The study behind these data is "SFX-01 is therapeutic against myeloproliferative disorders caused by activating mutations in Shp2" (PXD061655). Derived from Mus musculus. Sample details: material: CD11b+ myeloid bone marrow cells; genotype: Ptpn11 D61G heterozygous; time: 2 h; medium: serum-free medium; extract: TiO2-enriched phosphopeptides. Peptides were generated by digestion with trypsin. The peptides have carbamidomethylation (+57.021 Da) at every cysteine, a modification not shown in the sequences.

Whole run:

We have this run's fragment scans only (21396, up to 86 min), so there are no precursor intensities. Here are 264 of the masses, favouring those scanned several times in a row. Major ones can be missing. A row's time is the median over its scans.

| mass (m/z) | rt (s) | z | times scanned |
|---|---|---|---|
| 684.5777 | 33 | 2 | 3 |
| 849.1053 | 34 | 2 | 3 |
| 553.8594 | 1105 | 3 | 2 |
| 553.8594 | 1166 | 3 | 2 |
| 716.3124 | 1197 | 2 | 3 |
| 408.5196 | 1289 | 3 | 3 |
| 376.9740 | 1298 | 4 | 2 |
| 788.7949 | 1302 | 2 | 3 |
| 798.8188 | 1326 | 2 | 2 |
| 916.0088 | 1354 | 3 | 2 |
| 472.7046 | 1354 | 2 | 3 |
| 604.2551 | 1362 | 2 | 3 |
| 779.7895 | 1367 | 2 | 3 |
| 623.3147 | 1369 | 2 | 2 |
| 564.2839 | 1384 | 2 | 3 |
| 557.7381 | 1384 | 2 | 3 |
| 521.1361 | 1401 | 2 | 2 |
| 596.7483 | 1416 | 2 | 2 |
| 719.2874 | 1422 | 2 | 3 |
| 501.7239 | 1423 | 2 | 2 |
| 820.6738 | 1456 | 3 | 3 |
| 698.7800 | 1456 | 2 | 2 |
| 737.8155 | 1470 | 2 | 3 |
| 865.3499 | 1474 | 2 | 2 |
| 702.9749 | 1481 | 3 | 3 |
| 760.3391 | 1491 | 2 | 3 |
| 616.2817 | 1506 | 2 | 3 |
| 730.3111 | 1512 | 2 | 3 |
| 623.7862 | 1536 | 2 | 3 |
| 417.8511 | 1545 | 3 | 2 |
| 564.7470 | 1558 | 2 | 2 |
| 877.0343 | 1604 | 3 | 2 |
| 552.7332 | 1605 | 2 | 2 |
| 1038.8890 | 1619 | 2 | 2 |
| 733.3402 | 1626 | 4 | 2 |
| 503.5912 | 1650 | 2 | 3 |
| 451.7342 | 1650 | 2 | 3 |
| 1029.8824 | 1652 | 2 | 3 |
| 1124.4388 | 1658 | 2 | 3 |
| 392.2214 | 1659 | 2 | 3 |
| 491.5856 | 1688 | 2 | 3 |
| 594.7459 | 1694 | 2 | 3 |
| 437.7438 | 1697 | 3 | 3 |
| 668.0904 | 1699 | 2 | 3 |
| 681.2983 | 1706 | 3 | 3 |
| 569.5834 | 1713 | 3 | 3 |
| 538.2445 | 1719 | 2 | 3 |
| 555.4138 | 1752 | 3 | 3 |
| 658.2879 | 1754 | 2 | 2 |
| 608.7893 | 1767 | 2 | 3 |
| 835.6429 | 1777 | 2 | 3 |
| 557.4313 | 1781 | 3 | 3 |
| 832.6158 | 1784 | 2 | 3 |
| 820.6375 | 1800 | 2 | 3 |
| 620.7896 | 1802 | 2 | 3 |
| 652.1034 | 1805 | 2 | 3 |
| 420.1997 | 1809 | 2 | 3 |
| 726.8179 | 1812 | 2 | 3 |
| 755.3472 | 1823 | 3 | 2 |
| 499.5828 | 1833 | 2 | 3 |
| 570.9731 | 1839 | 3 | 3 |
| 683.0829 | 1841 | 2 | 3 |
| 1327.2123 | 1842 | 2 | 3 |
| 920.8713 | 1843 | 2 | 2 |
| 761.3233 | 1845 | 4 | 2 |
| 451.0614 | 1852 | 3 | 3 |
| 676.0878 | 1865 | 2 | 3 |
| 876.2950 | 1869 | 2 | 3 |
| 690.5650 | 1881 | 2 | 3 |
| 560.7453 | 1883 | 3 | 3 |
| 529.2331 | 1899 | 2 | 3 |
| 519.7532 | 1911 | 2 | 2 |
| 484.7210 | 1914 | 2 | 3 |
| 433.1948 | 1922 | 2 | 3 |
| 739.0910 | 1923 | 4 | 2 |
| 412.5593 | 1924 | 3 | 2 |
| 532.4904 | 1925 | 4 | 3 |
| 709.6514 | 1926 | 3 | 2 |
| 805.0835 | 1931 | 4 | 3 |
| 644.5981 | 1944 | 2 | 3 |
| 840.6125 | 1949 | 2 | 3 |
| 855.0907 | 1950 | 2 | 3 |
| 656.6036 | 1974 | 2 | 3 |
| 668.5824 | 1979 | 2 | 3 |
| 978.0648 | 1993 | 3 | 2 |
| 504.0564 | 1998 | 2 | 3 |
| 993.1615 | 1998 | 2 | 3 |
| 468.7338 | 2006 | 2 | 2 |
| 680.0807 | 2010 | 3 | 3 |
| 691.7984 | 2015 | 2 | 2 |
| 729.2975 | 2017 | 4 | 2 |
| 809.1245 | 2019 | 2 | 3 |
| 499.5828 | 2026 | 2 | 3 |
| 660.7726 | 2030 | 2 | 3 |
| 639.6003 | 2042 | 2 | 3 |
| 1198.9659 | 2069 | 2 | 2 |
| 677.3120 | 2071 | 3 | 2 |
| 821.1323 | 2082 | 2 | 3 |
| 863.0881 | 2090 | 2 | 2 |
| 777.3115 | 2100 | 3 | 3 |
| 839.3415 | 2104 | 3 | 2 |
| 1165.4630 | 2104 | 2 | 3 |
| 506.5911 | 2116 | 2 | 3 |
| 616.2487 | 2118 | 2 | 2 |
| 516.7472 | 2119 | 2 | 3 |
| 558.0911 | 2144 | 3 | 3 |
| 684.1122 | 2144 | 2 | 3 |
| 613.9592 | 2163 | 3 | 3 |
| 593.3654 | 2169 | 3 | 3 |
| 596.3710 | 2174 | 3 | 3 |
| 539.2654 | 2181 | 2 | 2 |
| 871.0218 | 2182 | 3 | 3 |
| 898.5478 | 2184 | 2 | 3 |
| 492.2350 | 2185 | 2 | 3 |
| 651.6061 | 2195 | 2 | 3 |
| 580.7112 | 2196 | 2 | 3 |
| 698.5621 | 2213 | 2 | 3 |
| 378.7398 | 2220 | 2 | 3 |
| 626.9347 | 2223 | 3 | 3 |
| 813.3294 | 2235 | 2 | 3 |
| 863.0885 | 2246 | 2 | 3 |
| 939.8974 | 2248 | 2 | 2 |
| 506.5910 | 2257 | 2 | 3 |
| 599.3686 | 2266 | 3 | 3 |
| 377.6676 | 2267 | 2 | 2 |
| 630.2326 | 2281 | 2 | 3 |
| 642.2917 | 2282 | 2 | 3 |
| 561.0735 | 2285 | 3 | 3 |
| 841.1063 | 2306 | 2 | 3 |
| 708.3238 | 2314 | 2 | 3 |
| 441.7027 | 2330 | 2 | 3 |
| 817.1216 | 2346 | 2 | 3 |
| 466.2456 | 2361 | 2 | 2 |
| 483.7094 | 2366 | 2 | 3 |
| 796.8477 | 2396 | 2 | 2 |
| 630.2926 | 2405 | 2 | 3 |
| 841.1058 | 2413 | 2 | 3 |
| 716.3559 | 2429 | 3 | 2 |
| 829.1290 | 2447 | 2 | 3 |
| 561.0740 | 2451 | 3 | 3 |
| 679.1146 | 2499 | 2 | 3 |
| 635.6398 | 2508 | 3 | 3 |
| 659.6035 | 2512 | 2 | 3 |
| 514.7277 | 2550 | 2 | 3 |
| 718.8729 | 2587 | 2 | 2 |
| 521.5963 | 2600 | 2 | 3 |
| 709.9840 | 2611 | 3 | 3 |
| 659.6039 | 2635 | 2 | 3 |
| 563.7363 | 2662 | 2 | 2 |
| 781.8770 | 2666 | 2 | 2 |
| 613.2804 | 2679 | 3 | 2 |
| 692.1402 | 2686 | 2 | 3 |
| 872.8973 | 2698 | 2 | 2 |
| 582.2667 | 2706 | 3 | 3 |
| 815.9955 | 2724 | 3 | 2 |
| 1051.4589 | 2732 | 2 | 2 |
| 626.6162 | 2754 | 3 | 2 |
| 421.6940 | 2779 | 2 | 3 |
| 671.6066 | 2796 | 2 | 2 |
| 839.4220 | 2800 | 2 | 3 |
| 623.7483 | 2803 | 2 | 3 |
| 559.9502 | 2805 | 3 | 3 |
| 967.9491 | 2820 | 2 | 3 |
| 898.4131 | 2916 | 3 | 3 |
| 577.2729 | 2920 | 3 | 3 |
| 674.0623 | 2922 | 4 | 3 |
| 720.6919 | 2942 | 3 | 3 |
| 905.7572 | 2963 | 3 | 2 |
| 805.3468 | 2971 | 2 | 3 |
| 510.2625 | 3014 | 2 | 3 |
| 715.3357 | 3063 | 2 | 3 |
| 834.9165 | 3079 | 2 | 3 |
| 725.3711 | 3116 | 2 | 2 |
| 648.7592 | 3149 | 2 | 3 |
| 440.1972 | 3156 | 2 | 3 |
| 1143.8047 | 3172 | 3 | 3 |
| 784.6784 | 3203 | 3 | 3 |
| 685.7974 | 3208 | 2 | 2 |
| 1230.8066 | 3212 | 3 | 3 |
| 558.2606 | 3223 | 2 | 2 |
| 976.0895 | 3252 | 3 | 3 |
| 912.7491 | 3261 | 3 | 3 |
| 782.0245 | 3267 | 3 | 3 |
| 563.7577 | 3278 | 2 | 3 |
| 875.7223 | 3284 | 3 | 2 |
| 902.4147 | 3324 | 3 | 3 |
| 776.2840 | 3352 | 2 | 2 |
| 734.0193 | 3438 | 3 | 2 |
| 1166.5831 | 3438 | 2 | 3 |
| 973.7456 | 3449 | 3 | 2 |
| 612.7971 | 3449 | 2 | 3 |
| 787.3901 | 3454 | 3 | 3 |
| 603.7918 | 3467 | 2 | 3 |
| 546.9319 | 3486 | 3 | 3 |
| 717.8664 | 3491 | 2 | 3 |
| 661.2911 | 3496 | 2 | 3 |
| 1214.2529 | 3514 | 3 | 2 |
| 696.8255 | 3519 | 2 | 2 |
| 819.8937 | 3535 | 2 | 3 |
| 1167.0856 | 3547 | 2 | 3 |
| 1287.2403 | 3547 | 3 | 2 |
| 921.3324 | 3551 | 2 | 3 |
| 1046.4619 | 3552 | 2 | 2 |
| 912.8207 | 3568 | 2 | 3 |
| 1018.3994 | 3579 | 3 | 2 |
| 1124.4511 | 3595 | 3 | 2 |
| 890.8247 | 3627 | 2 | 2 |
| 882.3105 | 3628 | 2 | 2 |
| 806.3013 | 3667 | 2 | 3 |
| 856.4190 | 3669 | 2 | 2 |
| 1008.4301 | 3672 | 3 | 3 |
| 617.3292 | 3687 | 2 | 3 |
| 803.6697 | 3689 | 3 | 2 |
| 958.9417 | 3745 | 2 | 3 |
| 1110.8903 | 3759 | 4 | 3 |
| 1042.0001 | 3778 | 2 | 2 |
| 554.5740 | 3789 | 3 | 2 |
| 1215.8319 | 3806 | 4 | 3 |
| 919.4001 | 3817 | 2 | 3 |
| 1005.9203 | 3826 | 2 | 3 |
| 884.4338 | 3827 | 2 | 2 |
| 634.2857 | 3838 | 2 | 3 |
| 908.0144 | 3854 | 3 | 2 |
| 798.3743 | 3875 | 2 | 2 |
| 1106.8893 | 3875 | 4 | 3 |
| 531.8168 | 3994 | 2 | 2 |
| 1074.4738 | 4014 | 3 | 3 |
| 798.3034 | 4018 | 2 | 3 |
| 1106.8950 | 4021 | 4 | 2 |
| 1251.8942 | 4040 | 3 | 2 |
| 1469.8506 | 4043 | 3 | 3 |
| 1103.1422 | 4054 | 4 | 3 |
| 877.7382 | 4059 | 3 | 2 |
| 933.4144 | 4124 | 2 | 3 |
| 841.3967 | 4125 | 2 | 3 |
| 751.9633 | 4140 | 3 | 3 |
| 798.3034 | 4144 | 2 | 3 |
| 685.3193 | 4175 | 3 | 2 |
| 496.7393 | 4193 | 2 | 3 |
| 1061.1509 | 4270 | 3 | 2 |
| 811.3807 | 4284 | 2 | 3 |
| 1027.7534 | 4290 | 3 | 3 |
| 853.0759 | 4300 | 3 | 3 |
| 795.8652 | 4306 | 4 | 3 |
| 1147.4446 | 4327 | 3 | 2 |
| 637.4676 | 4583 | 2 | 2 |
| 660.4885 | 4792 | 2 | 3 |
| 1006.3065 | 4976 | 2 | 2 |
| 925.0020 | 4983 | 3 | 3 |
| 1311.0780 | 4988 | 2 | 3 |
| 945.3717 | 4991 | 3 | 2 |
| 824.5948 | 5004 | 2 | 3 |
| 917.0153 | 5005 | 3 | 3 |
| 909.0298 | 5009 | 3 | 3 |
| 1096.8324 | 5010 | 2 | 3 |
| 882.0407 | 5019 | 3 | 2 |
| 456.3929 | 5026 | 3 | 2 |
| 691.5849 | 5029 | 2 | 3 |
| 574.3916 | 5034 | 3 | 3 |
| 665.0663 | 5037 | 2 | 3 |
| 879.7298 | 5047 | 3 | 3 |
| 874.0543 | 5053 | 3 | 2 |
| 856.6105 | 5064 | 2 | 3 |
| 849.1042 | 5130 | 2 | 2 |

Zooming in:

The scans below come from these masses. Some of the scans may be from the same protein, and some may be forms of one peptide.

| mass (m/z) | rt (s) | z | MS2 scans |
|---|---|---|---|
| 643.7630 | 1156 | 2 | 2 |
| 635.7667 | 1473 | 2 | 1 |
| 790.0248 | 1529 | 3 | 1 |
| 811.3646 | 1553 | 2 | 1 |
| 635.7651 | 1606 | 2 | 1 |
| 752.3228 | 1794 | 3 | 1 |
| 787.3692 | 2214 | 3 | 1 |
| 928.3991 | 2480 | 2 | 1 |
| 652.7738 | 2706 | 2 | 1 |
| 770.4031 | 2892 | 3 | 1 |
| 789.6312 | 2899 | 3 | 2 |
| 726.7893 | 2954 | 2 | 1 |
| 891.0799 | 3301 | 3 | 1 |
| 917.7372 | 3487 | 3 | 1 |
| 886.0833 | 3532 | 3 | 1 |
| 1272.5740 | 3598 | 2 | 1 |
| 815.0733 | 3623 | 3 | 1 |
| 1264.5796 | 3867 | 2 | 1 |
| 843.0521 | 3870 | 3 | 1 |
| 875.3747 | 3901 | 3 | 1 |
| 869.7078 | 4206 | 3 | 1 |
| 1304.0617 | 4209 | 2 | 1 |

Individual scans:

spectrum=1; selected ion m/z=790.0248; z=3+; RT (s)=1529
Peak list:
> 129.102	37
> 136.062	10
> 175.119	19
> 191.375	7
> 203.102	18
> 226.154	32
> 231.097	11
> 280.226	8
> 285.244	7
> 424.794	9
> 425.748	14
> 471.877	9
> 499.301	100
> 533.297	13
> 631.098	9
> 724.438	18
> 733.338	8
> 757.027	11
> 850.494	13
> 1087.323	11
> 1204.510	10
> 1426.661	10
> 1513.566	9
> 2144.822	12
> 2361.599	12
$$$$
Match: TEQSSGREEAESQGS(ph)PKPLNR via the M+1 peak
Probability: 0.90
From: Lysine-specific demethylase 7A (Kdm7a, Q3UWM4)
Annotated peaks:
m/z 175.119: y1
m/z 499.301: y4
m/z 724.438: y6
m/z 231.097: b2
m/z 1204.510: b11
m/z 850.494: y8-H3PO4
m/z 425.748: y8-H3PO4²⁺
m/z 533.297: y10-H3PO4²⁺
m/z 203.102: a2
m/z 757.027: parent-H3PO4³⁺
m/z 226.154: internal PK

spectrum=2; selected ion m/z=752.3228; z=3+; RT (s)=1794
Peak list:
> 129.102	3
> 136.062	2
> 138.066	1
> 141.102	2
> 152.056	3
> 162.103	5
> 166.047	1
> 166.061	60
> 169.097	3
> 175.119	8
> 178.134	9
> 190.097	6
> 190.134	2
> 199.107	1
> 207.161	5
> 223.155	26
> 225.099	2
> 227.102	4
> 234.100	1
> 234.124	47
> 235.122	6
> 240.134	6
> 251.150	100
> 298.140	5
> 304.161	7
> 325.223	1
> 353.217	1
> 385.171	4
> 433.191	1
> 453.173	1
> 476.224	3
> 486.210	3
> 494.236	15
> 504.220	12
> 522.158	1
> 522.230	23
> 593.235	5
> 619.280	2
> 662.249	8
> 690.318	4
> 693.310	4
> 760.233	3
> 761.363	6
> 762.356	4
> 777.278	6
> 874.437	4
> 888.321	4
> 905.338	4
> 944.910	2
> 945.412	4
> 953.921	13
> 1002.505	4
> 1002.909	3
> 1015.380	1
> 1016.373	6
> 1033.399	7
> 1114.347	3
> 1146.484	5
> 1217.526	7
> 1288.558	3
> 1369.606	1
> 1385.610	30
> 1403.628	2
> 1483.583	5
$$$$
Match: IHPEASHPAAIQQDS(ph)CEER
Probability: 0.99
From: Protein Niban 1 (Niban1, Q3UW53)
Annotated peaks:
m/z 175.119: y1
m/z 304.161: y2
m/z 593.235: y4
m/z 760.233: y5
m/z 1483.583: y12
m/z 1002.909: y17²⁺
m/z 251.150: b2
m/z 777.278: y6-H3PO4
m/z 905.338: y7-H3PO4
m/z 453.173: y7-H3PO4²⁺
m/z 1033.399: y8-H3PO4
m/z 1114.347: y8-NH3
m/z 1146.484: y9-H3PO4
m/z 1217.526: y10-H3PO4
m/z 1288.558: y11-H3PO4
m/z 1385.610: y12-H3PO4
m/z 693.310: y12-H3PO4²⁺
m/z 953.921: y17-H3PO4²⁺
m/z 223.155: a2
m/z 141.102: internal PA-CO
m/z 169.097: internal PA
m/z 199.107: internal PE-CO
m/z 225.099: internal SH
m/z 227.102: internal PE
m/z 240.134: internal PAA
m/z 298.140: internal PEA
m/z 353.217: internal PAAI
m/z 385.171: internal PEAS
m/z 522.230: internal PEASH
m/z 619.280: internal PEASHP

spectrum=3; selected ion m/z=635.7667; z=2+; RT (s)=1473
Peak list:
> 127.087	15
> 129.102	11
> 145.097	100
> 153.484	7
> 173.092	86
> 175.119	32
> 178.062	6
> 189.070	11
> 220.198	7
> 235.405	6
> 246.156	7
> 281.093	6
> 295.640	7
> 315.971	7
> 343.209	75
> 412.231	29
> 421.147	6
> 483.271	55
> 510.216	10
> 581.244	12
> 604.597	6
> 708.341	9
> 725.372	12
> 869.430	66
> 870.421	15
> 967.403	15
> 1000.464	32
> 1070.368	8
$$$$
Match: TAMGSNQAS(ph)PAR
Probability: 0.99
From: Protein Niban 1 (Niban1, Q3UW53)
Annotated peaks:
m/z 175.119: y1
m/z 246.156: y2
m/z 343.209: y3
m/z 581.244: y5
m/z 967.403: y9
m/z 173.092: b2
m/z 412.231: y4-H3PO4
m/z 483.271: y5-H3PO4
m/z 725.372: y7-H3PO4
m/z 869.430: y9-H3PO4
m/z 1000.464: y10-H3PO4
m/z 145.097: a2
m/z 189.070: internal MG

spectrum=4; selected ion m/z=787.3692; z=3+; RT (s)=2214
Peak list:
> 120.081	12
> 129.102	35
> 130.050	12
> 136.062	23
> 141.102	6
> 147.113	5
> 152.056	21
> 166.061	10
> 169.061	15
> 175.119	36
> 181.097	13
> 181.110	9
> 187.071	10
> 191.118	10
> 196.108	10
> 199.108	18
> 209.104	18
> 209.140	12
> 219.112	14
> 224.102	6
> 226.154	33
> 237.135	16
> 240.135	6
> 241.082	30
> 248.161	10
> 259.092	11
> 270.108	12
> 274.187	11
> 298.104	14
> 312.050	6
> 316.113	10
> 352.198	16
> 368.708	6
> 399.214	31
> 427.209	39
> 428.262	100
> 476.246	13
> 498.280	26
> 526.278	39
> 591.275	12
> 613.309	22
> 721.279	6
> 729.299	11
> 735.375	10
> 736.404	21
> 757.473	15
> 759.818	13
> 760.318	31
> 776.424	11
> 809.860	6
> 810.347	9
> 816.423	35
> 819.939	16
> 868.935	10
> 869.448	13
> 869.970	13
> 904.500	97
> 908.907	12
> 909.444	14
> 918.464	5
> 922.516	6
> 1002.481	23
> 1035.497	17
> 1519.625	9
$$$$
Match: FAAHVSPAQGS(ph)PKPAPAAS(ph)PGVR
Probability: 0.99
From: Transcription factor EB (Tfeb, Q9R210)
Annotated peaks:
m/z 175.119: y1
m/z 274.187: y2
m/z 428.262: y4
m/z 1002.481: y10
m/z 219.112: b2
m/z 427.209: b4
m/z 526.278: b5
m/z 613.309: b6
m/z 736.404: y8-H3PO4
m/z 368.708: y8-H3PO4²⁺
m/z 904.500: y10-H3PO4
m/z 868.935: y18-H3PO4²⁺
m/z 908.907: y18-H2O²⁺
m/z 918.464: y19-H3PO4²⁺
m/z 1035.497: b11-H3PO4
m/z 191.118: a2
m/z 399.214: a4
m/z 498.280: a5
m/z 181.110: internal AH-CO
m/z 209.104: internal AH
m/z 209.140: internal HV-CO
m/z 226.154: internal PK
m/z 237.135: internal HV
m/z 240.135: internal APA
m/z 120.081: imm F

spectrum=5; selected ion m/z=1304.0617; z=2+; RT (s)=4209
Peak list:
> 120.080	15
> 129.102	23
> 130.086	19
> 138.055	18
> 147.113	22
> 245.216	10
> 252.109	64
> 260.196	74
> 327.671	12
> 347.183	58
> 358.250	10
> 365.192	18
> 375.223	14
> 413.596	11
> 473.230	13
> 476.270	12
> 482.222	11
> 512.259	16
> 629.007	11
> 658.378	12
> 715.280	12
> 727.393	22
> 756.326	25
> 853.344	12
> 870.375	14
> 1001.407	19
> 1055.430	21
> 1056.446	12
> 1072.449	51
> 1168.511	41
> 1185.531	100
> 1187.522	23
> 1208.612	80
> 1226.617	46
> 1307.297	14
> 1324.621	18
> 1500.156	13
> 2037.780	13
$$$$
Match: HNLFEDNMALPSES(ph)VSS(ph)LTDLK
Probability: 0.30
Other candidates: HNLFEDNMALPSESVS(ph)S(ph)LTDLK (0.25); HNLFEDNMALPS(ph)ESVSS(ph)LTDLK (0.20); HNLFEDNMALPS(ph)ESVS(ph)SLTDLK (0.10); another sequence or form (0.15)
These differ only in where the modification sits.
From: Protein Niban 1 (Niban1, Q3UW53)
Annotated peaks for the first candidate:
m/z 147.113: y1
m/z 260.196: y2
m/z 375.223: y3
m/z 476.270: y4
m/z 252.109: b2
m/z 365.192: b3
m/z 512.259: b4
m/z 756.326: b6
m/z 870.375: b7
m/z 1001.407: b8
m/z 1072.449: b9
m/z 1185.531: b10
m/z 129.102: y1-H2O
m/z 130.086: y1-NH3
m/z 658.378: y6-H3PO4
m/z 347.183: b3-H2O
m/z 853.344: b7-NH3
m/z 1055.430: b9-NH3
m/z 1168.511: b10-NH3
m/z 120.080: imm F

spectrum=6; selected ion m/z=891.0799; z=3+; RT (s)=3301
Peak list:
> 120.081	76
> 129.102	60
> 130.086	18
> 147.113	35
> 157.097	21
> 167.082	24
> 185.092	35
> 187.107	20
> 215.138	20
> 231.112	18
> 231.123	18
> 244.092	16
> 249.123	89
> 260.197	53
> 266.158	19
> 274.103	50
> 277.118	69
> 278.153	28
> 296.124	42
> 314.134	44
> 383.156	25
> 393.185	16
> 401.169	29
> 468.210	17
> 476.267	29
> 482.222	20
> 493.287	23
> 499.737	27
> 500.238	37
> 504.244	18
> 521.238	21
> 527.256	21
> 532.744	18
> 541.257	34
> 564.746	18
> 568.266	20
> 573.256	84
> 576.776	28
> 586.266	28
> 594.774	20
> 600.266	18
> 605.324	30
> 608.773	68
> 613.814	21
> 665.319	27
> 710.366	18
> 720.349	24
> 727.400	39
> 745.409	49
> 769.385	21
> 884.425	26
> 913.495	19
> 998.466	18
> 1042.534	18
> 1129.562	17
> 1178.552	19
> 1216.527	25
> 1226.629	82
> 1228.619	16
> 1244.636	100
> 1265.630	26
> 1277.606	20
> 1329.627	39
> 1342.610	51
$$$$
Match: KHNLFEDNM(ox)ALPSESVS(ph)SLTDLK
Probability: 0.45
Other candidates: KHNLFEDNM(ox)ALPSESVSS(ph)LTDLK (0.45)
These differ only in where the modification sits.
From: Protein Niban 1 (Niban1, Q3UW53)
Annotated peaks for the first candidate:
m/z 147.113: y1
m/z 260.197: y2
m/z 476.267: y4
m/z 1342.610: y12
m/z 266.158: b2
m/z 493.287: b4
m/z 884.425: b7
m/z 998.466: b8
m/z 499.737: b8²⁺
m/z 573.256: b9²⁺
m/z 1216.527: b10
m/z 608.773: b10²⁺
m/z 1329.627: b11
m/z 665.319: b11²⁺
m/z 129.102: y1-H2O
m/z 130.086: y1-NH3
m/z 745.409: y7-H3PO4
m/z 1244.636: y12-H3PO4
m/z 564.746: b9-NH3²⁺
m/z 600.266: b10-NH3²⁺
m/z 1265.630: b11-CH4SO
m/z 296.124: internal PSE-H2O
m/z 314.134: internal PSE
m/z 401.169: internal PSES
m/z 504.244: internal NLFE
m/z 120.081: imm F

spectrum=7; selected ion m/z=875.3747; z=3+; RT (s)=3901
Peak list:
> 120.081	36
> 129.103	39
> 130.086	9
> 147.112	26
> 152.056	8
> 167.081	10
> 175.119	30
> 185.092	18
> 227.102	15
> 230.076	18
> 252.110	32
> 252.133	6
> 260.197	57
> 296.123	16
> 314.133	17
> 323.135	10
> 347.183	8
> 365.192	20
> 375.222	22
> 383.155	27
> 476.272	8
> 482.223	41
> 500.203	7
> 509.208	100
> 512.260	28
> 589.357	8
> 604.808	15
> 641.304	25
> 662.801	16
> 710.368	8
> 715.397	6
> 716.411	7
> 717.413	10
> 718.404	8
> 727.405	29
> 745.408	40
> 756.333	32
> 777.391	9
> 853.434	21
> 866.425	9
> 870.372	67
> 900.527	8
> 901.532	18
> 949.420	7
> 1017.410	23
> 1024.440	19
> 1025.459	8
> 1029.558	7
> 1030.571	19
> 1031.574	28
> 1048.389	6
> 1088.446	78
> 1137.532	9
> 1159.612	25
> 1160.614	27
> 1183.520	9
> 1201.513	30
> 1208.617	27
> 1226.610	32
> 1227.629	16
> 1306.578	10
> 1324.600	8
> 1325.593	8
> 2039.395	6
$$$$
Match: HNLFEDNM(ox)ALPSES(ph)VSS(ph)LTDLK via the M+1 peak
Probability: 0.30
Other candidates: HNLFEDNM(ox)ALPS(ph)ESVS(ph)SLTDLK via the M+1 peak (0.25); HNLFEDNM(ox)ALPS(ph)ESVSS(ph)LTDLK via the M+1 peak (0.20); HNLFEDNM(ox)ALPSES(ph)VS(ph)SLTDLK via the M+1 peak (0.20)
These differ only in where the modification sits.
From: Protein Niban 1 (Niban1, Q3UW53)
Annotated peaks for the first candidate:
m/z 147.112: y1
m/z 260.197: y2
m/z 375.222: y3
m/z 476.272: y4
m/z 589.357: y5
m/z 252.110: b2
m/z 365.192: b3
m/z 512.260: b4
m/z 641.304: b5
m/z 756.333: b6
m/z 870.372: b7
m/z 1017.410: b8
m/z 509.208: b8²⁺
m/z 1088.446: b9
m/z 129.103: y1-H2O
m/z 130.086: y1-NH3
m/z 745.408: y7-H3PO4
m/z 1324.600: y12-H3PO4
m/z 662.801: y12-H3PO4²⁺
m/z 347.183: b3-H2O
m/z 500.203: b8-H2O²⁺
m/z 1137.532: b10-CH4SO
m/z 1183.520: b10-H2O
m/z 167.081: internal PS-H2O
m/z 185.092: internal PS
m/z 230.076: internal DN
m/z 296.123: internal PSE-H2O
m/z 314.133: internal PSE
m/z 120.081: imm F
m/z 1325.593: y12-H3PO4 13C

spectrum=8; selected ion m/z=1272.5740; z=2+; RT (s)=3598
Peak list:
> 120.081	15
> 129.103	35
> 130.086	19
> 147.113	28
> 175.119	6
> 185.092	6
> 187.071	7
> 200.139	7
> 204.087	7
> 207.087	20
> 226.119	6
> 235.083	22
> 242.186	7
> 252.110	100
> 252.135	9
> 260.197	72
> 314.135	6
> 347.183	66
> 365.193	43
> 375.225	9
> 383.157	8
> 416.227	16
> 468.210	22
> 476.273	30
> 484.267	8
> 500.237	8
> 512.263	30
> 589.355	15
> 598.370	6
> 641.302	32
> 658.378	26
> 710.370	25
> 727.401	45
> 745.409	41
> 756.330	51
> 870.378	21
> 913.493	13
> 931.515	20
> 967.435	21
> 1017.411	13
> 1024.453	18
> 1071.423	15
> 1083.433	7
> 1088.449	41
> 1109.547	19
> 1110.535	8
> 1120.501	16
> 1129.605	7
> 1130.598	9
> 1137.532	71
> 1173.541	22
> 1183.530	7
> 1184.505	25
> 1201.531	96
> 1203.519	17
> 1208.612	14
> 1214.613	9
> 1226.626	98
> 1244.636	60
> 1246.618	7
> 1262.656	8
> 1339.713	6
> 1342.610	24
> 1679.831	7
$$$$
Match: HNLFEDNM(ox)ALPSESVSS(ph)LTDLK via the M+1 peak
Probability: 0.95
Other candidates: HNLFEDNM(ox)ALPSESVS(ph)SLTDLK via the M+1 peak (0.05)
These differ only in where the modification sits.
From: Protein Niban 1 (Niban1, Q3UW53)
Annotated peaks for the first candidate:
m/z 147.113: y1
m/z 260.197: y2
m/z 375.225: y3
m/z 476.273: y4
m/z 589.355: y5
m/z 1342.610: y12
m/z 252.110: b2
m/z 365.193: b3
m/z 512.263: b4
m/z 641.302: b5
m/z 756.330: b6
m/z 870.378: b7
m/z 1017.411: b8
m/z 1088.449: b9
m/z 1201.531: b10
m/z 129.103: y1-H2O
m/z 130.086: y1-NH3
m/z 242.186: y2-H2O
m/z 658.378: y6-H3PO4
m/z 745.409: y7-H3PO4
m/z 931.515: y9-H3PO4
m/z 1244.636: y12-H3PO4
m/z 1137.532: y20-H2O²⁺
m/z 235.083: b2-NH3
m/z 347.183: b3-H2O
m/z 1024.453: b9-CH4SO
m/z 1071.423: b9-NH3
m/z 1183.530: b10-H2O
m/z 1184.505: b10-NH3
m/z 484.267: a4
m/z 1173.541: a10
m/z 185.092: internal PS
m/z 314.135: internal PSE
m/z 500.237: internal PSESV
m/z 120.081: imm F

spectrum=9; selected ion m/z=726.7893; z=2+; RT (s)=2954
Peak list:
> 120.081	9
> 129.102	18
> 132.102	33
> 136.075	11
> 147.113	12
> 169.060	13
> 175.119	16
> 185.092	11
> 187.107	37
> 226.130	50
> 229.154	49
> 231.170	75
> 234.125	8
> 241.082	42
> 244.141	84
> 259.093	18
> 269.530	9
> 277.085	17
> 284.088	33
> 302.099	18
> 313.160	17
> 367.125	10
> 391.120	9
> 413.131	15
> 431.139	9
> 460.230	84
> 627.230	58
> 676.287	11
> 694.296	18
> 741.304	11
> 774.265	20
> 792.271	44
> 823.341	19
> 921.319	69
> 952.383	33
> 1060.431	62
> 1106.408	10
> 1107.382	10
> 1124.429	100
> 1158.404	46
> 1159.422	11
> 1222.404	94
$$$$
Match: RS(ph)SFSM(ox)EEGDVL
Probability: 0.55
Other candidates: RSS(ph)FSM(ox)EEGDVL (0.40)
These differ only in where the modification sits.
From: Transcription factor EB (Tfeb, Q9R210)
Annotated peaks for the first candidate:
m/z 132.102: y1
m/z 231.170: y2
m/z 792.271: b6
m/z 921.319: b7
m/z 1107.382: b9
m/z 1222.404: b10
m/z 226.130: b2-H3PO4
m/z 313.160: b3-H3PO4
m/z 460.230: b4-H3PO4
m/z 627.230: b5-H2O
m/z 694.296: b6-H3PO4
m/z 774.265: b6-H2O
m/z 823.341: b7-H3PO4
m/z 952.383: b8-H3PO4
m/z 1124.429: b10-H3PO4
m/z 1158.404: b10-CH4SO
m/z 241.082: internal EE-H2O
m/z 259.093: internal EE
m/z 277.085: internal M(ox)E
m/z 284.088: internal EGD-H2O
m/z 302.099: internal EGD
m/z 431.139: internal EEGD
m/z 120.081: imm F

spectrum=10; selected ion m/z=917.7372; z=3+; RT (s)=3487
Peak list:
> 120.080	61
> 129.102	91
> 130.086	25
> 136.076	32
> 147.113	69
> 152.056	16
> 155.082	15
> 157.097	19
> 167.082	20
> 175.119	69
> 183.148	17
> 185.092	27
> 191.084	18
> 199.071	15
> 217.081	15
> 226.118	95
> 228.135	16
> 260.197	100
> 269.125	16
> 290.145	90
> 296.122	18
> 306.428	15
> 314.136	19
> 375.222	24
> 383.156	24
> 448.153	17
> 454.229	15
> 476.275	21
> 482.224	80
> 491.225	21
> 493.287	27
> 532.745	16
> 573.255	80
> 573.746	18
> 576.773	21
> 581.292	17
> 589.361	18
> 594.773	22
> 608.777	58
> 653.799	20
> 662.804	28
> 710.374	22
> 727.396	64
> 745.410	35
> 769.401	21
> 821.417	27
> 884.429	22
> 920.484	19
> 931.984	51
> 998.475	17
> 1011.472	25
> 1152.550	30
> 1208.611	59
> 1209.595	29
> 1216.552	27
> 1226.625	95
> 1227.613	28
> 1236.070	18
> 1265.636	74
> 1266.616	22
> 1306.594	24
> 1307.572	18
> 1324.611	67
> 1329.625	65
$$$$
Match: KHNLFEDNM(ox)ALPSES(ph)VS(ph)SLTDLK
Probability: 0.45
Other candidates: KHNLFEDNM(ox)ALPSES(ph)VSS(ph)LTDLK (0.40); KHNLFEDNM(ox)ALPS(ph)ESVS(ph)SLTDLK (0.05)
These differ only in where the modification sits.
From: Protein Niban 1 (Niban1, Q3UW53)
Annotated peaks for the first candidate:
m/z 147.113: y1
m/z 260.197: y2
m/z 375.222: y3
m/z 476.275: y4
m/z 589.361: y5
m/z 493.287: b4
m/z 769.401: b6
m/z 884.429: b7
m/z 998.475: b8
m/z 573.255: b9²⁺
m/z 1216.552: b10
m/z 608.777: b10²⁺
m/z 1329.625: b11
m/z 129.102: y1-H2O
m/z 130.086: y1-NH3
m/z 745.410: y7-H3PO4
m/z 1011.472: y9-H3PO4
m/z 1324.611: y12-H3PO4
m/z 662.804: y12-H3PO4²⁺
m/z 491.225: b8-NH3²⁺
m/z 1152.550: b10-CH4SO
m/z 1265.636: b11-CH4SO
m/z 296.122: internal PSE-H2O
m/z 314.136: internal PSE
m/z 448.153: internal DNM(ox)A
m/z 120.080: imm F

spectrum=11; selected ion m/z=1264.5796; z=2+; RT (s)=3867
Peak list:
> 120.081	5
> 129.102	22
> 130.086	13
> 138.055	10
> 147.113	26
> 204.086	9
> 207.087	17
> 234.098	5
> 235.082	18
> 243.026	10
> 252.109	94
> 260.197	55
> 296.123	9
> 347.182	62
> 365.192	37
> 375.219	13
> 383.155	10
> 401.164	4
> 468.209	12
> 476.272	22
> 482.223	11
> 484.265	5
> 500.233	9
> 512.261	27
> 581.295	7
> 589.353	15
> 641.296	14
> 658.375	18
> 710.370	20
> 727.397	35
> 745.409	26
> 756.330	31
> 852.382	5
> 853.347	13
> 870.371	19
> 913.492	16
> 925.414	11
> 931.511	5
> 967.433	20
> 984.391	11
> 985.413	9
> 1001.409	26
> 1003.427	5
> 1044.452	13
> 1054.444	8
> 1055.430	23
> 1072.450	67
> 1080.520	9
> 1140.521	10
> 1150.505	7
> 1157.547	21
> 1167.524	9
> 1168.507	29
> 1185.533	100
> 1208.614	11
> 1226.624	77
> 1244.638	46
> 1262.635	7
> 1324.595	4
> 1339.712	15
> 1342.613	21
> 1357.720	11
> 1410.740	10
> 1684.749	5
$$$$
Match: HNLFEDNMALPSESVSS(ph)LTDLK via the M+1 peak
Probability: 0.90
Other candidates: HNLFEDNMALPSESVS(ph)SLTDLK via the M+1 peak (0.05)
These differ only in where the modification sits.
From: Protein Niban 1 (Niban1, Q3UW53)
Annotated peaks for the first candidate:
m/z 147.113: y1
m/z 260.197: y2
m/z 375.219: y3
m/z 476.272: y4
m/z 589.353: y5
m/z 1342.613: y12
m/z 252.109: b2
m/z 365.192: b3
m/z 512.261: b4
m/z 641.296: b5
m/z 756.330: b6
m/z 870.371: b7
m/z 1001.409: b8
m/z 1072.450: b9
m/z 1185.533: b10
m/z 1684.749: b15
m/z 129.102: y1-H2O
m/z 130.086: y1-NH3
m/z 658.375: y6-H3PO4
m/z 745.409: y7-H3PO4
m/z 925.414: y8-NH3
m/z 931.511: y9-H3PO4
m/z 1140.521: y10-H2O
m/z 1244.638: y12-H3PO4
m/z 1324.595: y12-H2O
m/z 1357.720: y13-H3PO4
m/z 234.098: b2-H2O
m/z 235.082: b2-NH3
m/z 347.182: b3-H2O
m/z 853.347: b7-NH3
m/z 984.391: b8-NH3
m/z 1054.444: b9-H2O
m/z 1055.430: b9-NH3
m/z 1167.524: b10-H2O
m/z 1168.507: b10-NH3
m/z 484.265: a4
m/z 1044.452: a9
m/z 401.164: internal PSES
m/z 500.233: internal PSESV
m/z 120.081: imm F

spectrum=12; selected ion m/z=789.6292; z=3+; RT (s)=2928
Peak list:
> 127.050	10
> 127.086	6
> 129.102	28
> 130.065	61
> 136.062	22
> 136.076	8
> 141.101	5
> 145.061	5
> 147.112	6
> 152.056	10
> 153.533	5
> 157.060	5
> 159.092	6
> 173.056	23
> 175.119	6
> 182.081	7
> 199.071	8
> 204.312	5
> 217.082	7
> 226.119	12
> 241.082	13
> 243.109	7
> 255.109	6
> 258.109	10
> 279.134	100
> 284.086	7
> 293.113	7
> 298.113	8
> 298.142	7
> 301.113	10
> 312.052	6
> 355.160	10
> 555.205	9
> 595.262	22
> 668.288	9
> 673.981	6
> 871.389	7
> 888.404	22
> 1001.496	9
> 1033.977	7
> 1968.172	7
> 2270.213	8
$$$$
Match: GDQEWS(ph)S(ph)ETDALVGHHQSHS
Probability: 0.50
Other candidates: GDQEWS(ph)SET(ph)DALVGHHQSHS (0.20); GDQEWSS(ph)ET(ph)DALVGHHQSHS (0.20)
These differ only in where the modification sits.
From: Transmembrane protein 179B (Tmem179b, Q9CY24)
Annotated peaks for the first candidate:
m/z 243.109: y2
m/z 595.262: y5
m/z 888.404: y8
m/z 1001.496: y9
m/z 173.056: b2
m/z 301.113: b3
m/z 871.389: y8-NH3
m/z 284.086: b3-NH3
m/z 145.061: a2
m/z 159.092: imm W

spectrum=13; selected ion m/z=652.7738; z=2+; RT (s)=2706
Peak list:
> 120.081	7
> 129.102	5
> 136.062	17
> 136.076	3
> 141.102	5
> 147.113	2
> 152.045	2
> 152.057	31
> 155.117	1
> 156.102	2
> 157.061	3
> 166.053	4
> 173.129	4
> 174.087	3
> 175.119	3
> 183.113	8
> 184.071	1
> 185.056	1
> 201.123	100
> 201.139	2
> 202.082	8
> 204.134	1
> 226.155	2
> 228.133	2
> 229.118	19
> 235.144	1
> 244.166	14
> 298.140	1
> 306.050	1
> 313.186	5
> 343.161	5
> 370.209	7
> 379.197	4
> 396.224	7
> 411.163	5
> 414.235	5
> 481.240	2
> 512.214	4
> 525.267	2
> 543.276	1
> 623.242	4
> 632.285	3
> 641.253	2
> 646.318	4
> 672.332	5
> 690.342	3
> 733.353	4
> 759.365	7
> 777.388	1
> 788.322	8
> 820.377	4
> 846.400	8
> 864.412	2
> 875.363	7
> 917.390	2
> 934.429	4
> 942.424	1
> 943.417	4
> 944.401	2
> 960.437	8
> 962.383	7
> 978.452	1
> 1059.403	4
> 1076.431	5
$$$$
Match: DLNSSFETS(ph)PK
Probability: 0.99
From: Serine/threonine-protein kinase VRK3 (Vrk3, Q8K3G5)
Annotated peaks:
m/z 147.113: y1
m/z 244.166: y2
m/z 411.163: y3
m/z 512.214: y4
m/z 641.253: y5
m/z 788.322: y6
m/z 875.363: y7
m/z 962.383: y8
m/z 1076.431: y9
m/z 229.118: b2
m/z 343.161: b3
m/z 129.102: y1-H2O
m/z 226.155: y2-H2O
m/z 313.186: y3-H3PO4
m/z 414.235: y4-H3PO4
m/z 543.276: y5-H3PO4
m/z 623.242: y5-H2O
m/z 690.342: y6-H3PO4
m/z 777.388: y7-H3PO4
m/z 864.412: y8-H3PO4
m/z 978.452: y9-H3PO4
m/z 1059.403: y9-NH3
m/z 201.123: a2
m/z 174.087: internal NS-CO
m/z 184.071: internal NS-H2O
m/z 202.082: internal NS
m/z 228.133: internal LN
m/z 120.081: imm F

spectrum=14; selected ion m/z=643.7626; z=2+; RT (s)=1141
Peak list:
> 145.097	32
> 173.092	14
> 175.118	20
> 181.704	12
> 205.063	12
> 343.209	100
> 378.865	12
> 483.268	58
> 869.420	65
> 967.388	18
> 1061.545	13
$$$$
Compared with scan 3, this peptide measures about 15.99 Da heavier. Shared peaks include that scan's b2, y1, y3 and y9.
Match: TAM(ox)GSNQAS(ph)PAR
Probability: 0.90
From: Protein Niban 1 (Niban1, Q3UW53)
Annotated peaks:
m/z 175.118: y1
m/z 343.209: y3
m/z 967.388: y9
m/z 173.092: b2
m/z 483.268: y5-H3PO4
m/z 869.420: y9-H3PO4
m/z 145.097: a2
m/z 205.063: internal M(ox)G

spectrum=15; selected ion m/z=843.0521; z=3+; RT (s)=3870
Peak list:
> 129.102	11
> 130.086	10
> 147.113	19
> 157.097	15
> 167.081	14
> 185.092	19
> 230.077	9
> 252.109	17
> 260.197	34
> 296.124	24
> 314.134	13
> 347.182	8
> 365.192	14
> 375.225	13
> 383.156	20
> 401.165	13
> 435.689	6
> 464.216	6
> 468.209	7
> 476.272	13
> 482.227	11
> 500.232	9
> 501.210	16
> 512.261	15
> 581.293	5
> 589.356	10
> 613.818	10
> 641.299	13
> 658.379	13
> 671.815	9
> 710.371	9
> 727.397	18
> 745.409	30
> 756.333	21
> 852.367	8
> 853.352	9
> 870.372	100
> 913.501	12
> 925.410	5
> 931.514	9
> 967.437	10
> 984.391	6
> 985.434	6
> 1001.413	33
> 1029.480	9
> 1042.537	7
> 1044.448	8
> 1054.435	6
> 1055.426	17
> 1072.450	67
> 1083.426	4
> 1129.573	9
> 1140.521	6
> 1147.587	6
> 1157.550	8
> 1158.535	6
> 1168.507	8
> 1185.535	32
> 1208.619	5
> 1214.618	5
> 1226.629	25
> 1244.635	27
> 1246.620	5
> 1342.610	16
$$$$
Match: HNLFEDNMALPSESVSS(ph)LTDLK
Probability: 0.85
Other candidates: HNLFEDNMALPSESVS(ph)SLTDLK (0.15)
These differ only in where the modification sits.
From: Protein Niban 1 (Niban1, Q3UW53)
Annotated peaks for the first candidate:
m/z 147.113: y1
m/z 260.197: y2
m/z 375.225: y3
m/z 476.272: y4
m/z 589.356: y5
m/z 1029.480: y9
m/z 1158.535: y10
m/z 1342.610: y12
m/z 671.815: y12²⁺
m/z 252.109: b2
m/z 365.192: b3
m/z 512.261: b4
m/z 641.299: b5
m/z 756.333: b6
m/z 870.372: b7
m/z 435.689: b7²⁺
m/z 1001.413: b8
m/z 501.210: b8²⁺
m/z 1072.450: b9
m/z 1185.535: b10
m/z 129.102: y1-H2O
m/z 130.086: y1-NH3
m/z 658.379: y6-H3PO4
m/z 745.409: y7-H3PO4
m/z 931.514: y9-H3PO4
m/z 1140.521: y10-H2O
m/z 1147.587: y11-H3PO4
m/z 1244.635: y12-H3PO4
m/z 347.182: b3-H2O
m/z 852.367: b7-H2O
m/z 853.352: b7-NH3
m/z 984.391: b8-NH3
m/z 1054.435: b9-H2O
m/z 1055.426: b9-NH3
m/z 1168.507: b10-NH3
m/z 157.097: internal PS-CO
m/z 167.081: internal PS-H2O
m/z 185.092: internal PS
m/z 230.077: internal DN
m/z 296.124: internal PSE-H2O
m/z 314.134: internal PSE
m/z 401.165: internal PSES
m/z 500.232: internal PSESV

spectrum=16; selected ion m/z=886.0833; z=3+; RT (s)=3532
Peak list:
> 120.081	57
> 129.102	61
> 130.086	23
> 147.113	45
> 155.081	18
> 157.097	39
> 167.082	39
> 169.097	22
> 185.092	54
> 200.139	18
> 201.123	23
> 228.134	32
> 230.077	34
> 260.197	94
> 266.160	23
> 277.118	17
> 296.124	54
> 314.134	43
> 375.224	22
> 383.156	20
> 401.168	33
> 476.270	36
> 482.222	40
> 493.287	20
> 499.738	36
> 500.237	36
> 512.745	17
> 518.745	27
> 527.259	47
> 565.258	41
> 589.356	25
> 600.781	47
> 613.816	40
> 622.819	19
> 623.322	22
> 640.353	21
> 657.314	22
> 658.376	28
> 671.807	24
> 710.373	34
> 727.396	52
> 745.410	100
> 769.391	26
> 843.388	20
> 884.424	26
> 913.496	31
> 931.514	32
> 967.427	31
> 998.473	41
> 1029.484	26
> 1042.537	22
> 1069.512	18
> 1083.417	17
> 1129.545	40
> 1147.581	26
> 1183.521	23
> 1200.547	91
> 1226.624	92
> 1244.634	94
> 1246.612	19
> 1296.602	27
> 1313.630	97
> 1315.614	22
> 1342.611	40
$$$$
Match: KHNLFEDNMALPSESVSS(ph)LTDLK via the M+1 peak
Probability: 0.85
Other candidates: KHNLFEDNMALPSESVS(ph)SLTDLK via the M+1 peak (0.15)
These differ only in where the modification sits.
From: Protein Niban 1 (Niban1, Q3UW53)
Annotated peaks for the first candidate:
m/z 147.113: y1
m/z 260.197: y2
m/z 375.224: y3
m/z 476.270: y4
m/z 589.356: y5
m/z 843.388: y7
m/z 1029.484: y9
m/z 1342.611: y12
m/z 671.807: y12²⁺
m/z 266.160: b2
m/z 493.287: b4
m/z 640.353: b5
m/z 769.391: b6
m/z 884.424: b7
m/z 998.473: b8
m/z 499.738: b8²⁺
m/z 565.258: b9²⁺
m/z 1200.547: b10
m/z 600.781: b10²⁺
m/z 1313.630: b11
m/z 657.314: b11²⁺
m/z 129.102: y1-H2O
m/z 130.086: y1-NH3
m/z 658.376: y6-H3PO4
m/z 745.410: y7-H3PO4
m/z 931.514: y9-H3PO4
m/z 1147.581: y11-H3PO4
m/z 1244.634: y12-H3PO4
m/z 622.819: y12-H3PO4²⁺
m/z 1183.521: b10-NH3
m/z 1296.602: b11-NH3
m/z 157.097: internal PS-CO
m/z 167.082: internal PS-H2O
m/z 185.092: internal PS
m/z 200.139: internal NL-CO
m/z 228.134: internal NL
m/z 230.077: internal DN
m/z 277.118: internal FE
m/z 296.124: internal PSE-H2O
m/z 314.134: internal PSE
m/z 401.168: internal PSES
m/z 500.237: internal PSESV
m/z 120.081: imm F
m/z 623.322: y12-H3PO4²⁺ 13C

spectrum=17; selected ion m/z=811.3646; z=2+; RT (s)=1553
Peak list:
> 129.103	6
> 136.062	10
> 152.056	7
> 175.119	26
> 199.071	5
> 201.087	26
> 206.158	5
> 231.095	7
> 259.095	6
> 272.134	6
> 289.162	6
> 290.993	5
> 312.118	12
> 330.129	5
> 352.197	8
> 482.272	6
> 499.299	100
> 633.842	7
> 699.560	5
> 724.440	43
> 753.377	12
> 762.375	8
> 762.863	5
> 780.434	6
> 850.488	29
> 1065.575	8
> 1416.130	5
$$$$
Match: EEAESQGS(ph)PKPLNR
Probability: 0.98
From: Lysine-specific demethylase 7A (Kdm7a, Q3UWM4)
Annotated peaks:
m/z 175.119: y1
m/z 289.162: y2
m/z 499.299: y4
m/z 724.440: y6
m/z 259.095: b2
m/z 330.129: b3
m/z 272.134: y2-NH3
m/z 482.272: y4-NH3
m/z 850.488: y8-H3PO4
m/z 1065.575: y10-H3PO4
m/z 312.118: b3-H2O
m/z 231.095: a2
m/z 762.375: parent-H3PO4²⁺
m/z 201.087: internal EA

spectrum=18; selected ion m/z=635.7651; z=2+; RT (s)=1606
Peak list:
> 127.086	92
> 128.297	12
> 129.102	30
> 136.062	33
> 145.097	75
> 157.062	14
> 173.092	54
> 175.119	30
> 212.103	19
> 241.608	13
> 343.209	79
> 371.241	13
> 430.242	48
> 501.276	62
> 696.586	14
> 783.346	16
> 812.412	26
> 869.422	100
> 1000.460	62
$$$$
Same precursor as scan 3, but 2 min later. A modification may sit on another residue here, which would move the fragments between the two sites. Recurring here: scan 3's b2, y1 and y3.
Match: TAMGS(ph)NQASPAR
Probability: 0.99
From: Protein Niban 1 (Niban1, Q3UW53)
Annotated peaks:
m/z 175.119: y1
m/z 343.209: y3
m/z 430.242: y4
m/z 501.276: y5
m/z 173.092: b2
m/z 869.422: y9-H3PO4
m/z 1000.460: y10-H3PO4
m/z 145.097: a2

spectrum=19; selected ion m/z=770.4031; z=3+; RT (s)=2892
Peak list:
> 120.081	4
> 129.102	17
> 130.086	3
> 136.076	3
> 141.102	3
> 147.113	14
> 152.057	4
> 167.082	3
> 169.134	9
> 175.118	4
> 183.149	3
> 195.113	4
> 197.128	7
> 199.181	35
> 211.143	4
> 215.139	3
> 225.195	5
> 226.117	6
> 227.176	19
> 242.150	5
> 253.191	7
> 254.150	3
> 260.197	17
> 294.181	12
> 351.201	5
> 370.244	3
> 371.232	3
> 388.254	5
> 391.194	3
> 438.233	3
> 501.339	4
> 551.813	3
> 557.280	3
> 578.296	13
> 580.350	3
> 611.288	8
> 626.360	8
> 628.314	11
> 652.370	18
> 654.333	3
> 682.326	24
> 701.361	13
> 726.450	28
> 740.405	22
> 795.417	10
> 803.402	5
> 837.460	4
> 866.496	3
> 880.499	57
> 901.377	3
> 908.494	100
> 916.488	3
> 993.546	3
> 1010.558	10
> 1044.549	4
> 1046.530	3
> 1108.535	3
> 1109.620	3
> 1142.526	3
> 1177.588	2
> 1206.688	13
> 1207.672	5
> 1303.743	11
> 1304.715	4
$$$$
Match: no peptide assigned

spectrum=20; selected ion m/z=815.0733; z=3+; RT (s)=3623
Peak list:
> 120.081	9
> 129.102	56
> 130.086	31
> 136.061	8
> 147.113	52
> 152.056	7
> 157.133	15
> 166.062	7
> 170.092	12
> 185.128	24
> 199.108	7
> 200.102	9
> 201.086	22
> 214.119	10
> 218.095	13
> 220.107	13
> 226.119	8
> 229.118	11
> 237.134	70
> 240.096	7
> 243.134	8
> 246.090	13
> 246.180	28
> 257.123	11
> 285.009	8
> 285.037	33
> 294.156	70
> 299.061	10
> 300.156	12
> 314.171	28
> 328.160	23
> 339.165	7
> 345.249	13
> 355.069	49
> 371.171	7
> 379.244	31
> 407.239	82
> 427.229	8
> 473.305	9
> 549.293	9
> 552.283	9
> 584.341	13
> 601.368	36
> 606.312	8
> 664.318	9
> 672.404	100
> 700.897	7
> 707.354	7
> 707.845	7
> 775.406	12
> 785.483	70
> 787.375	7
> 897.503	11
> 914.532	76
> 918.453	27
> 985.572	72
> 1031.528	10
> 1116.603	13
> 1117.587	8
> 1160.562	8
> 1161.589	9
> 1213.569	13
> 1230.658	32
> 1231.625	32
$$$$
Match: VHGLPTTS(ph)PSGVNMAELAQQVVK
Probability: 0.70
Other candidates: VHGLPTT(ph)SPSGVNMAELAQQVVK (0.10); VHGLPTTSPS(ph)GVNMAELAQQVVK (0.10); VHGLPT(ph)TSPSGVNMAELAQQVVK (0.10)
These differ only in where the modification sits.
From: Transcription factor EB (Tfeb, Q9R210)
Annotated peaks for the first candidate:
m/z 147.113: y1
m/z 246.180: y2
m/z 345.249: y3
m/z 473.305: y4
m/z 601.368: y5
m/z 672.404: y6
m/z 785.483: y7
m/z 914.532: y8
m/z 985.572: y9
m/z 1116.603: y10
m/z 1230.658: y11
m/z 237.134: b2
m/z 294.156: b3
m/z 407.239: b4
m/z 1213.569: b12
m/z 664.318: b13²⁺
m/z 129.102: y1-H2O
m/z 130.086: y1-NH3
m/z 584.341: y5-NH3
m/z 897.503: y8-NH3
m/z 775.406: b8-H3PO4
m/z 379.244: a4
m/z 157.133: internal LA-CO
m/z 185.128: internal LA
m/z 199.108: internal PT
m/z 200.102: internal AQ
m/z 201.086: internal AE
m/z 214.119: internal VN
m/z 218.095: internal NM-CO
m/z 243.134: internal EL
m/z 246.090: internal NM
m/z 257.123: internal QQ
m/z 300.156: internal PTT
m/z 314.171: internal AEL
m/z 328.160: internal AQQ
m/z 427.229: internal AQQV

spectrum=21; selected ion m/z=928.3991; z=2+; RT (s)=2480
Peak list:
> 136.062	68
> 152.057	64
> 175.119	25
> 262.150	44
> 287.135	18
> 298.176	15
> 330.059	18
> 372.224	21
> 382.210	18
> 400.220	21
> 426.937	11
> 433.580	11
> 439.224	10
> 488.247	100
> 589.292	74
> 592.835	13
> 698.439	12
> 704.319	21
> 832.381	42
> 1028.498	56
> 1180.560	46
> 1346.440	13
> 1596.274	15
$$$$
Match: SAAGLCTS(ph)PVQDTPESR
Probability: 0.90
Other candidates: SAAGLCT(ph)SPVQDTPESR (0.10)
These differ only in where the modification sits.
From: Pleckstrin homology domain-containing family M member 1 (Plekhm1, Q7TSI1)
Annotated peaks for the first candidate:
m/z 175.119: y1
m/z 262.150: y2
m/z 488.247: y4
m/z 589.292: y5
m/z 704.319: y6
m/z 832.381: y7
m/z 1028.498: y9
m/z 287.135: b4
m/z 400.220: b5
m/z 382.210: b5-H2O
m/z 372.224: a5

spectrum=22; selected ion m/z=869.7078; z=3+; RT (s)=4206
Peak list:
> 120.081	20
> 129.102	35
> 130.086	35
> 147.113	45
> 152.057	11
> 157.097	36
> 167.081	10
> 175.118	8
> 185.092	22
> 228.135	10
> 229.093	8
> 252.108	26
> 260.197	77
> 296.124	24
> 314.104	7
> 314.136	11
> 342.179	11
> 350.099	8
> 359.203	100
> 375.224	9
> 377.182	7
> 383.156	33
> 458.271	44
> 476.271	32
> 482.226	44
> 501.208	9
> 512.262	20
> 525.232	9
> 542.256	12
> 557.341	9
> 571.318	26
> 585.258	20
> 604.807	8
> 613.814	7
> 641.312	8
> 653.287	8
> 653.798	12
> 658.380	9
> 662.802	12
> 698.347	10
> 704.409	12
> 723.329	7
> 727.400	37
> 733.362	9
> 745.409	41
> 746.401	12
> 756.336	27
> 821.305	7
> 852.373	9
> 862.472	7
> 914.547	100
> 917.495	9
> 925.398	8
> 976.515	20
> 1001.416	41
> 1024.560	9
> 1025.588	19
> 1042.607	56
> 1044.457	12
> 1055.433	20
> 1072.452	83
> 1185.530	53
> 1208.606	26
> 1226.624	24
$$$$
Match: HNLFEDNMALPSES(ph)VSS(ph)LTDLK
Probability: 0.45
Other candidates: HNLFEDNMALPS(ph)ESVSS(ph)LTDLK (0.35); HNLFEDNMALPS(ph)ESVS(ph)SLTDLK (0.10); HNLFEDNMALPSES(ph)VS(ph)SLTDLK (0.10)
These differ only in where the modification sits.
From: Protein Niban 1 (Niban1, Q3UW53)
Annotated peaks for the first candidate:
m/z 147.113: y1
m/z 260.197: y2
m/z 375.224: y3
m/z 476.271: y4
m/z 252.108: b2
m/z 512.262: b4
m/z 641.312: b5
m/z 756.336: b6
m/z 1001.416: b8
m/z 501.208: b8²⁺
m/z 1072.452: b9
m/z 1185.530: b10
m/z 129.102: y1-H2O
m/z 130.086: y1-NH3
m/z 658.380: y6-H3PO4
m/z 745.409: y7-H3PO4
m/z 662.802: y12-H3PO4²⁺
m/z 852.373: b7-H2O
m/z 1055.433: b9-NH3
m/z 1044.457: a9
m/z 296.124: internal PSE-H2O
m/z 314.136: internal PSE
m/z 120.081: imm F

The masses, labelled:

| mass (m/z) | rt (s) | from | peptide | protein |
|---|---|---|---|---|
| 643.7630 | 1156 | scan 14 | TAM(ox)GSNQAS(ph)PAR | Niban1 |
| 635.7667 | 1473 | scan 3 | TAMGSNQAS(ph)PAR | Niban1 |
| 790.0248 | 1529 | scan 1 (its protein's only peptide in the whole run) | TEQSSGREEAESQGS(ph)PKPLNR via the M+1 peak | Kdm7a (rests on one peptide) |
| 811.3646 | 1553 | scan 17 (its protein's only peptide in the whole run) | EEAESQGS(ph)PKPLNR | Kdm7a (rests on one peptide) |
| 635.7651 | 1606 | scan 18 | TAMGS(ph)NQASPAR | Niban1 |
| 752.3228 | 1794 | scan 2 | IHPEASHPAAIQQDS(ph)CEER | Niban1 |
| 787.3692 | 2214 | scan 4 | FAAHVSPAQGS(ph)PKPAPAAS(ph)PGVR | Tfeb |
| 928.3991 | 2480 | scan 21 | SAAGLCTS(ph)PVQDTPESR (site uncertain) | Plekhm1 |
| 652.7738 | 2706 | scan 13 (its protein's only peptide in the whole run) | DLNSSFETS(ph)PK | Vrk3 (rests on one peptide) |
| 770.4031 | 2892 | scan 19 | no label | - |
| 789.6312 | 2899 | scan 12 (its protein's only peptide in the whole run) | GDQEWS(ph)S(ph)ETDALVGHHQSHS (site uncertain) | Tmem179b (rests on one peptide) |
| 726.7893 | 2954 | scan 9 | RS(ph)SFSM(ox)EEGDVL (site uncertain) | Tfeb |
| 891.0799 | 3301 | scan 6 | KHNLFEDNM(ox)ALPSESVS(ph)SLTDLK (site uncertain) | Niban1 |
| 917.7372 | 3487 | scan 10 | KHNLFEDNM(ox)ALPSES(ph)VS(ph)SLTDLK (site uncertain) | Niban1 |
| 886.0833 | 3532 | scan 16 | KHNLFEDNMALPSESVSS(ph)LTDLK via the M+1 peak (site uncertain) | Niban1 |
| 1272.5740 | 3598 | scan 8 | HNLFEDNM(ox)ALPSESVSS(ph)LTDLK via the M+1 peak (site uncertain) | Niban1 |
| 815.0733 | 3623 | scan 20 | VHGLPTTS(ph)PSGVNMAELAQQVVK (site uncertain) | Tfeb |
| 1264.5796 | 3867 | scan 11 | HNLFEDNMALPSESVSS(ph)LTDLK via the M+1 peak (site uncertain) | Niban1 |
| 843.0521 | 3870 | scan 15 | HNLFEDNMALPSESVSS(ph)LTDLK (site uncertain) | Niban1 |
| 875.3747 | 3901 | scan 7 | HNLFEDNM(ox)ALPSES(ph)VSS(ph)LTDLK via the M+1 peak (site uncertain) | Niban1 |
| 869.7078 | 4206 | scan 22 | HNLFEDNMALPSES(ph)VSS(ph)LTDLK (site uncertain) | Niban1 |
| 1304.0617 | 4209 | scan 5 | HNLFEDNMALPSES(ph)VSS(ph)LTDLK (site uncertain) | Niban1 |

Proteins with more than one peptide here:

- Scans 1 and 17: 2 peptides of Lysine-specific demethylase 7A (Kdm7a, Q3UWM4). These scans cover residues 620-640 of its 940 residues.
- Scans 2, 3, 5, 6, 7, 8, 10, 11, 14, 15, 16, 18 and 22: 4 peptides of Protein Niban 1 (Niban1, Q3UW53). These scans cover residues 564-598 and 741-759 of its 926 residues.
- Scans 4, 9 and 20: 3 peptides of Transcription factor EB (Tfeb, Q9R210). These scans cover residues 103-125, 324-346 and 464-475 of its 475 residues.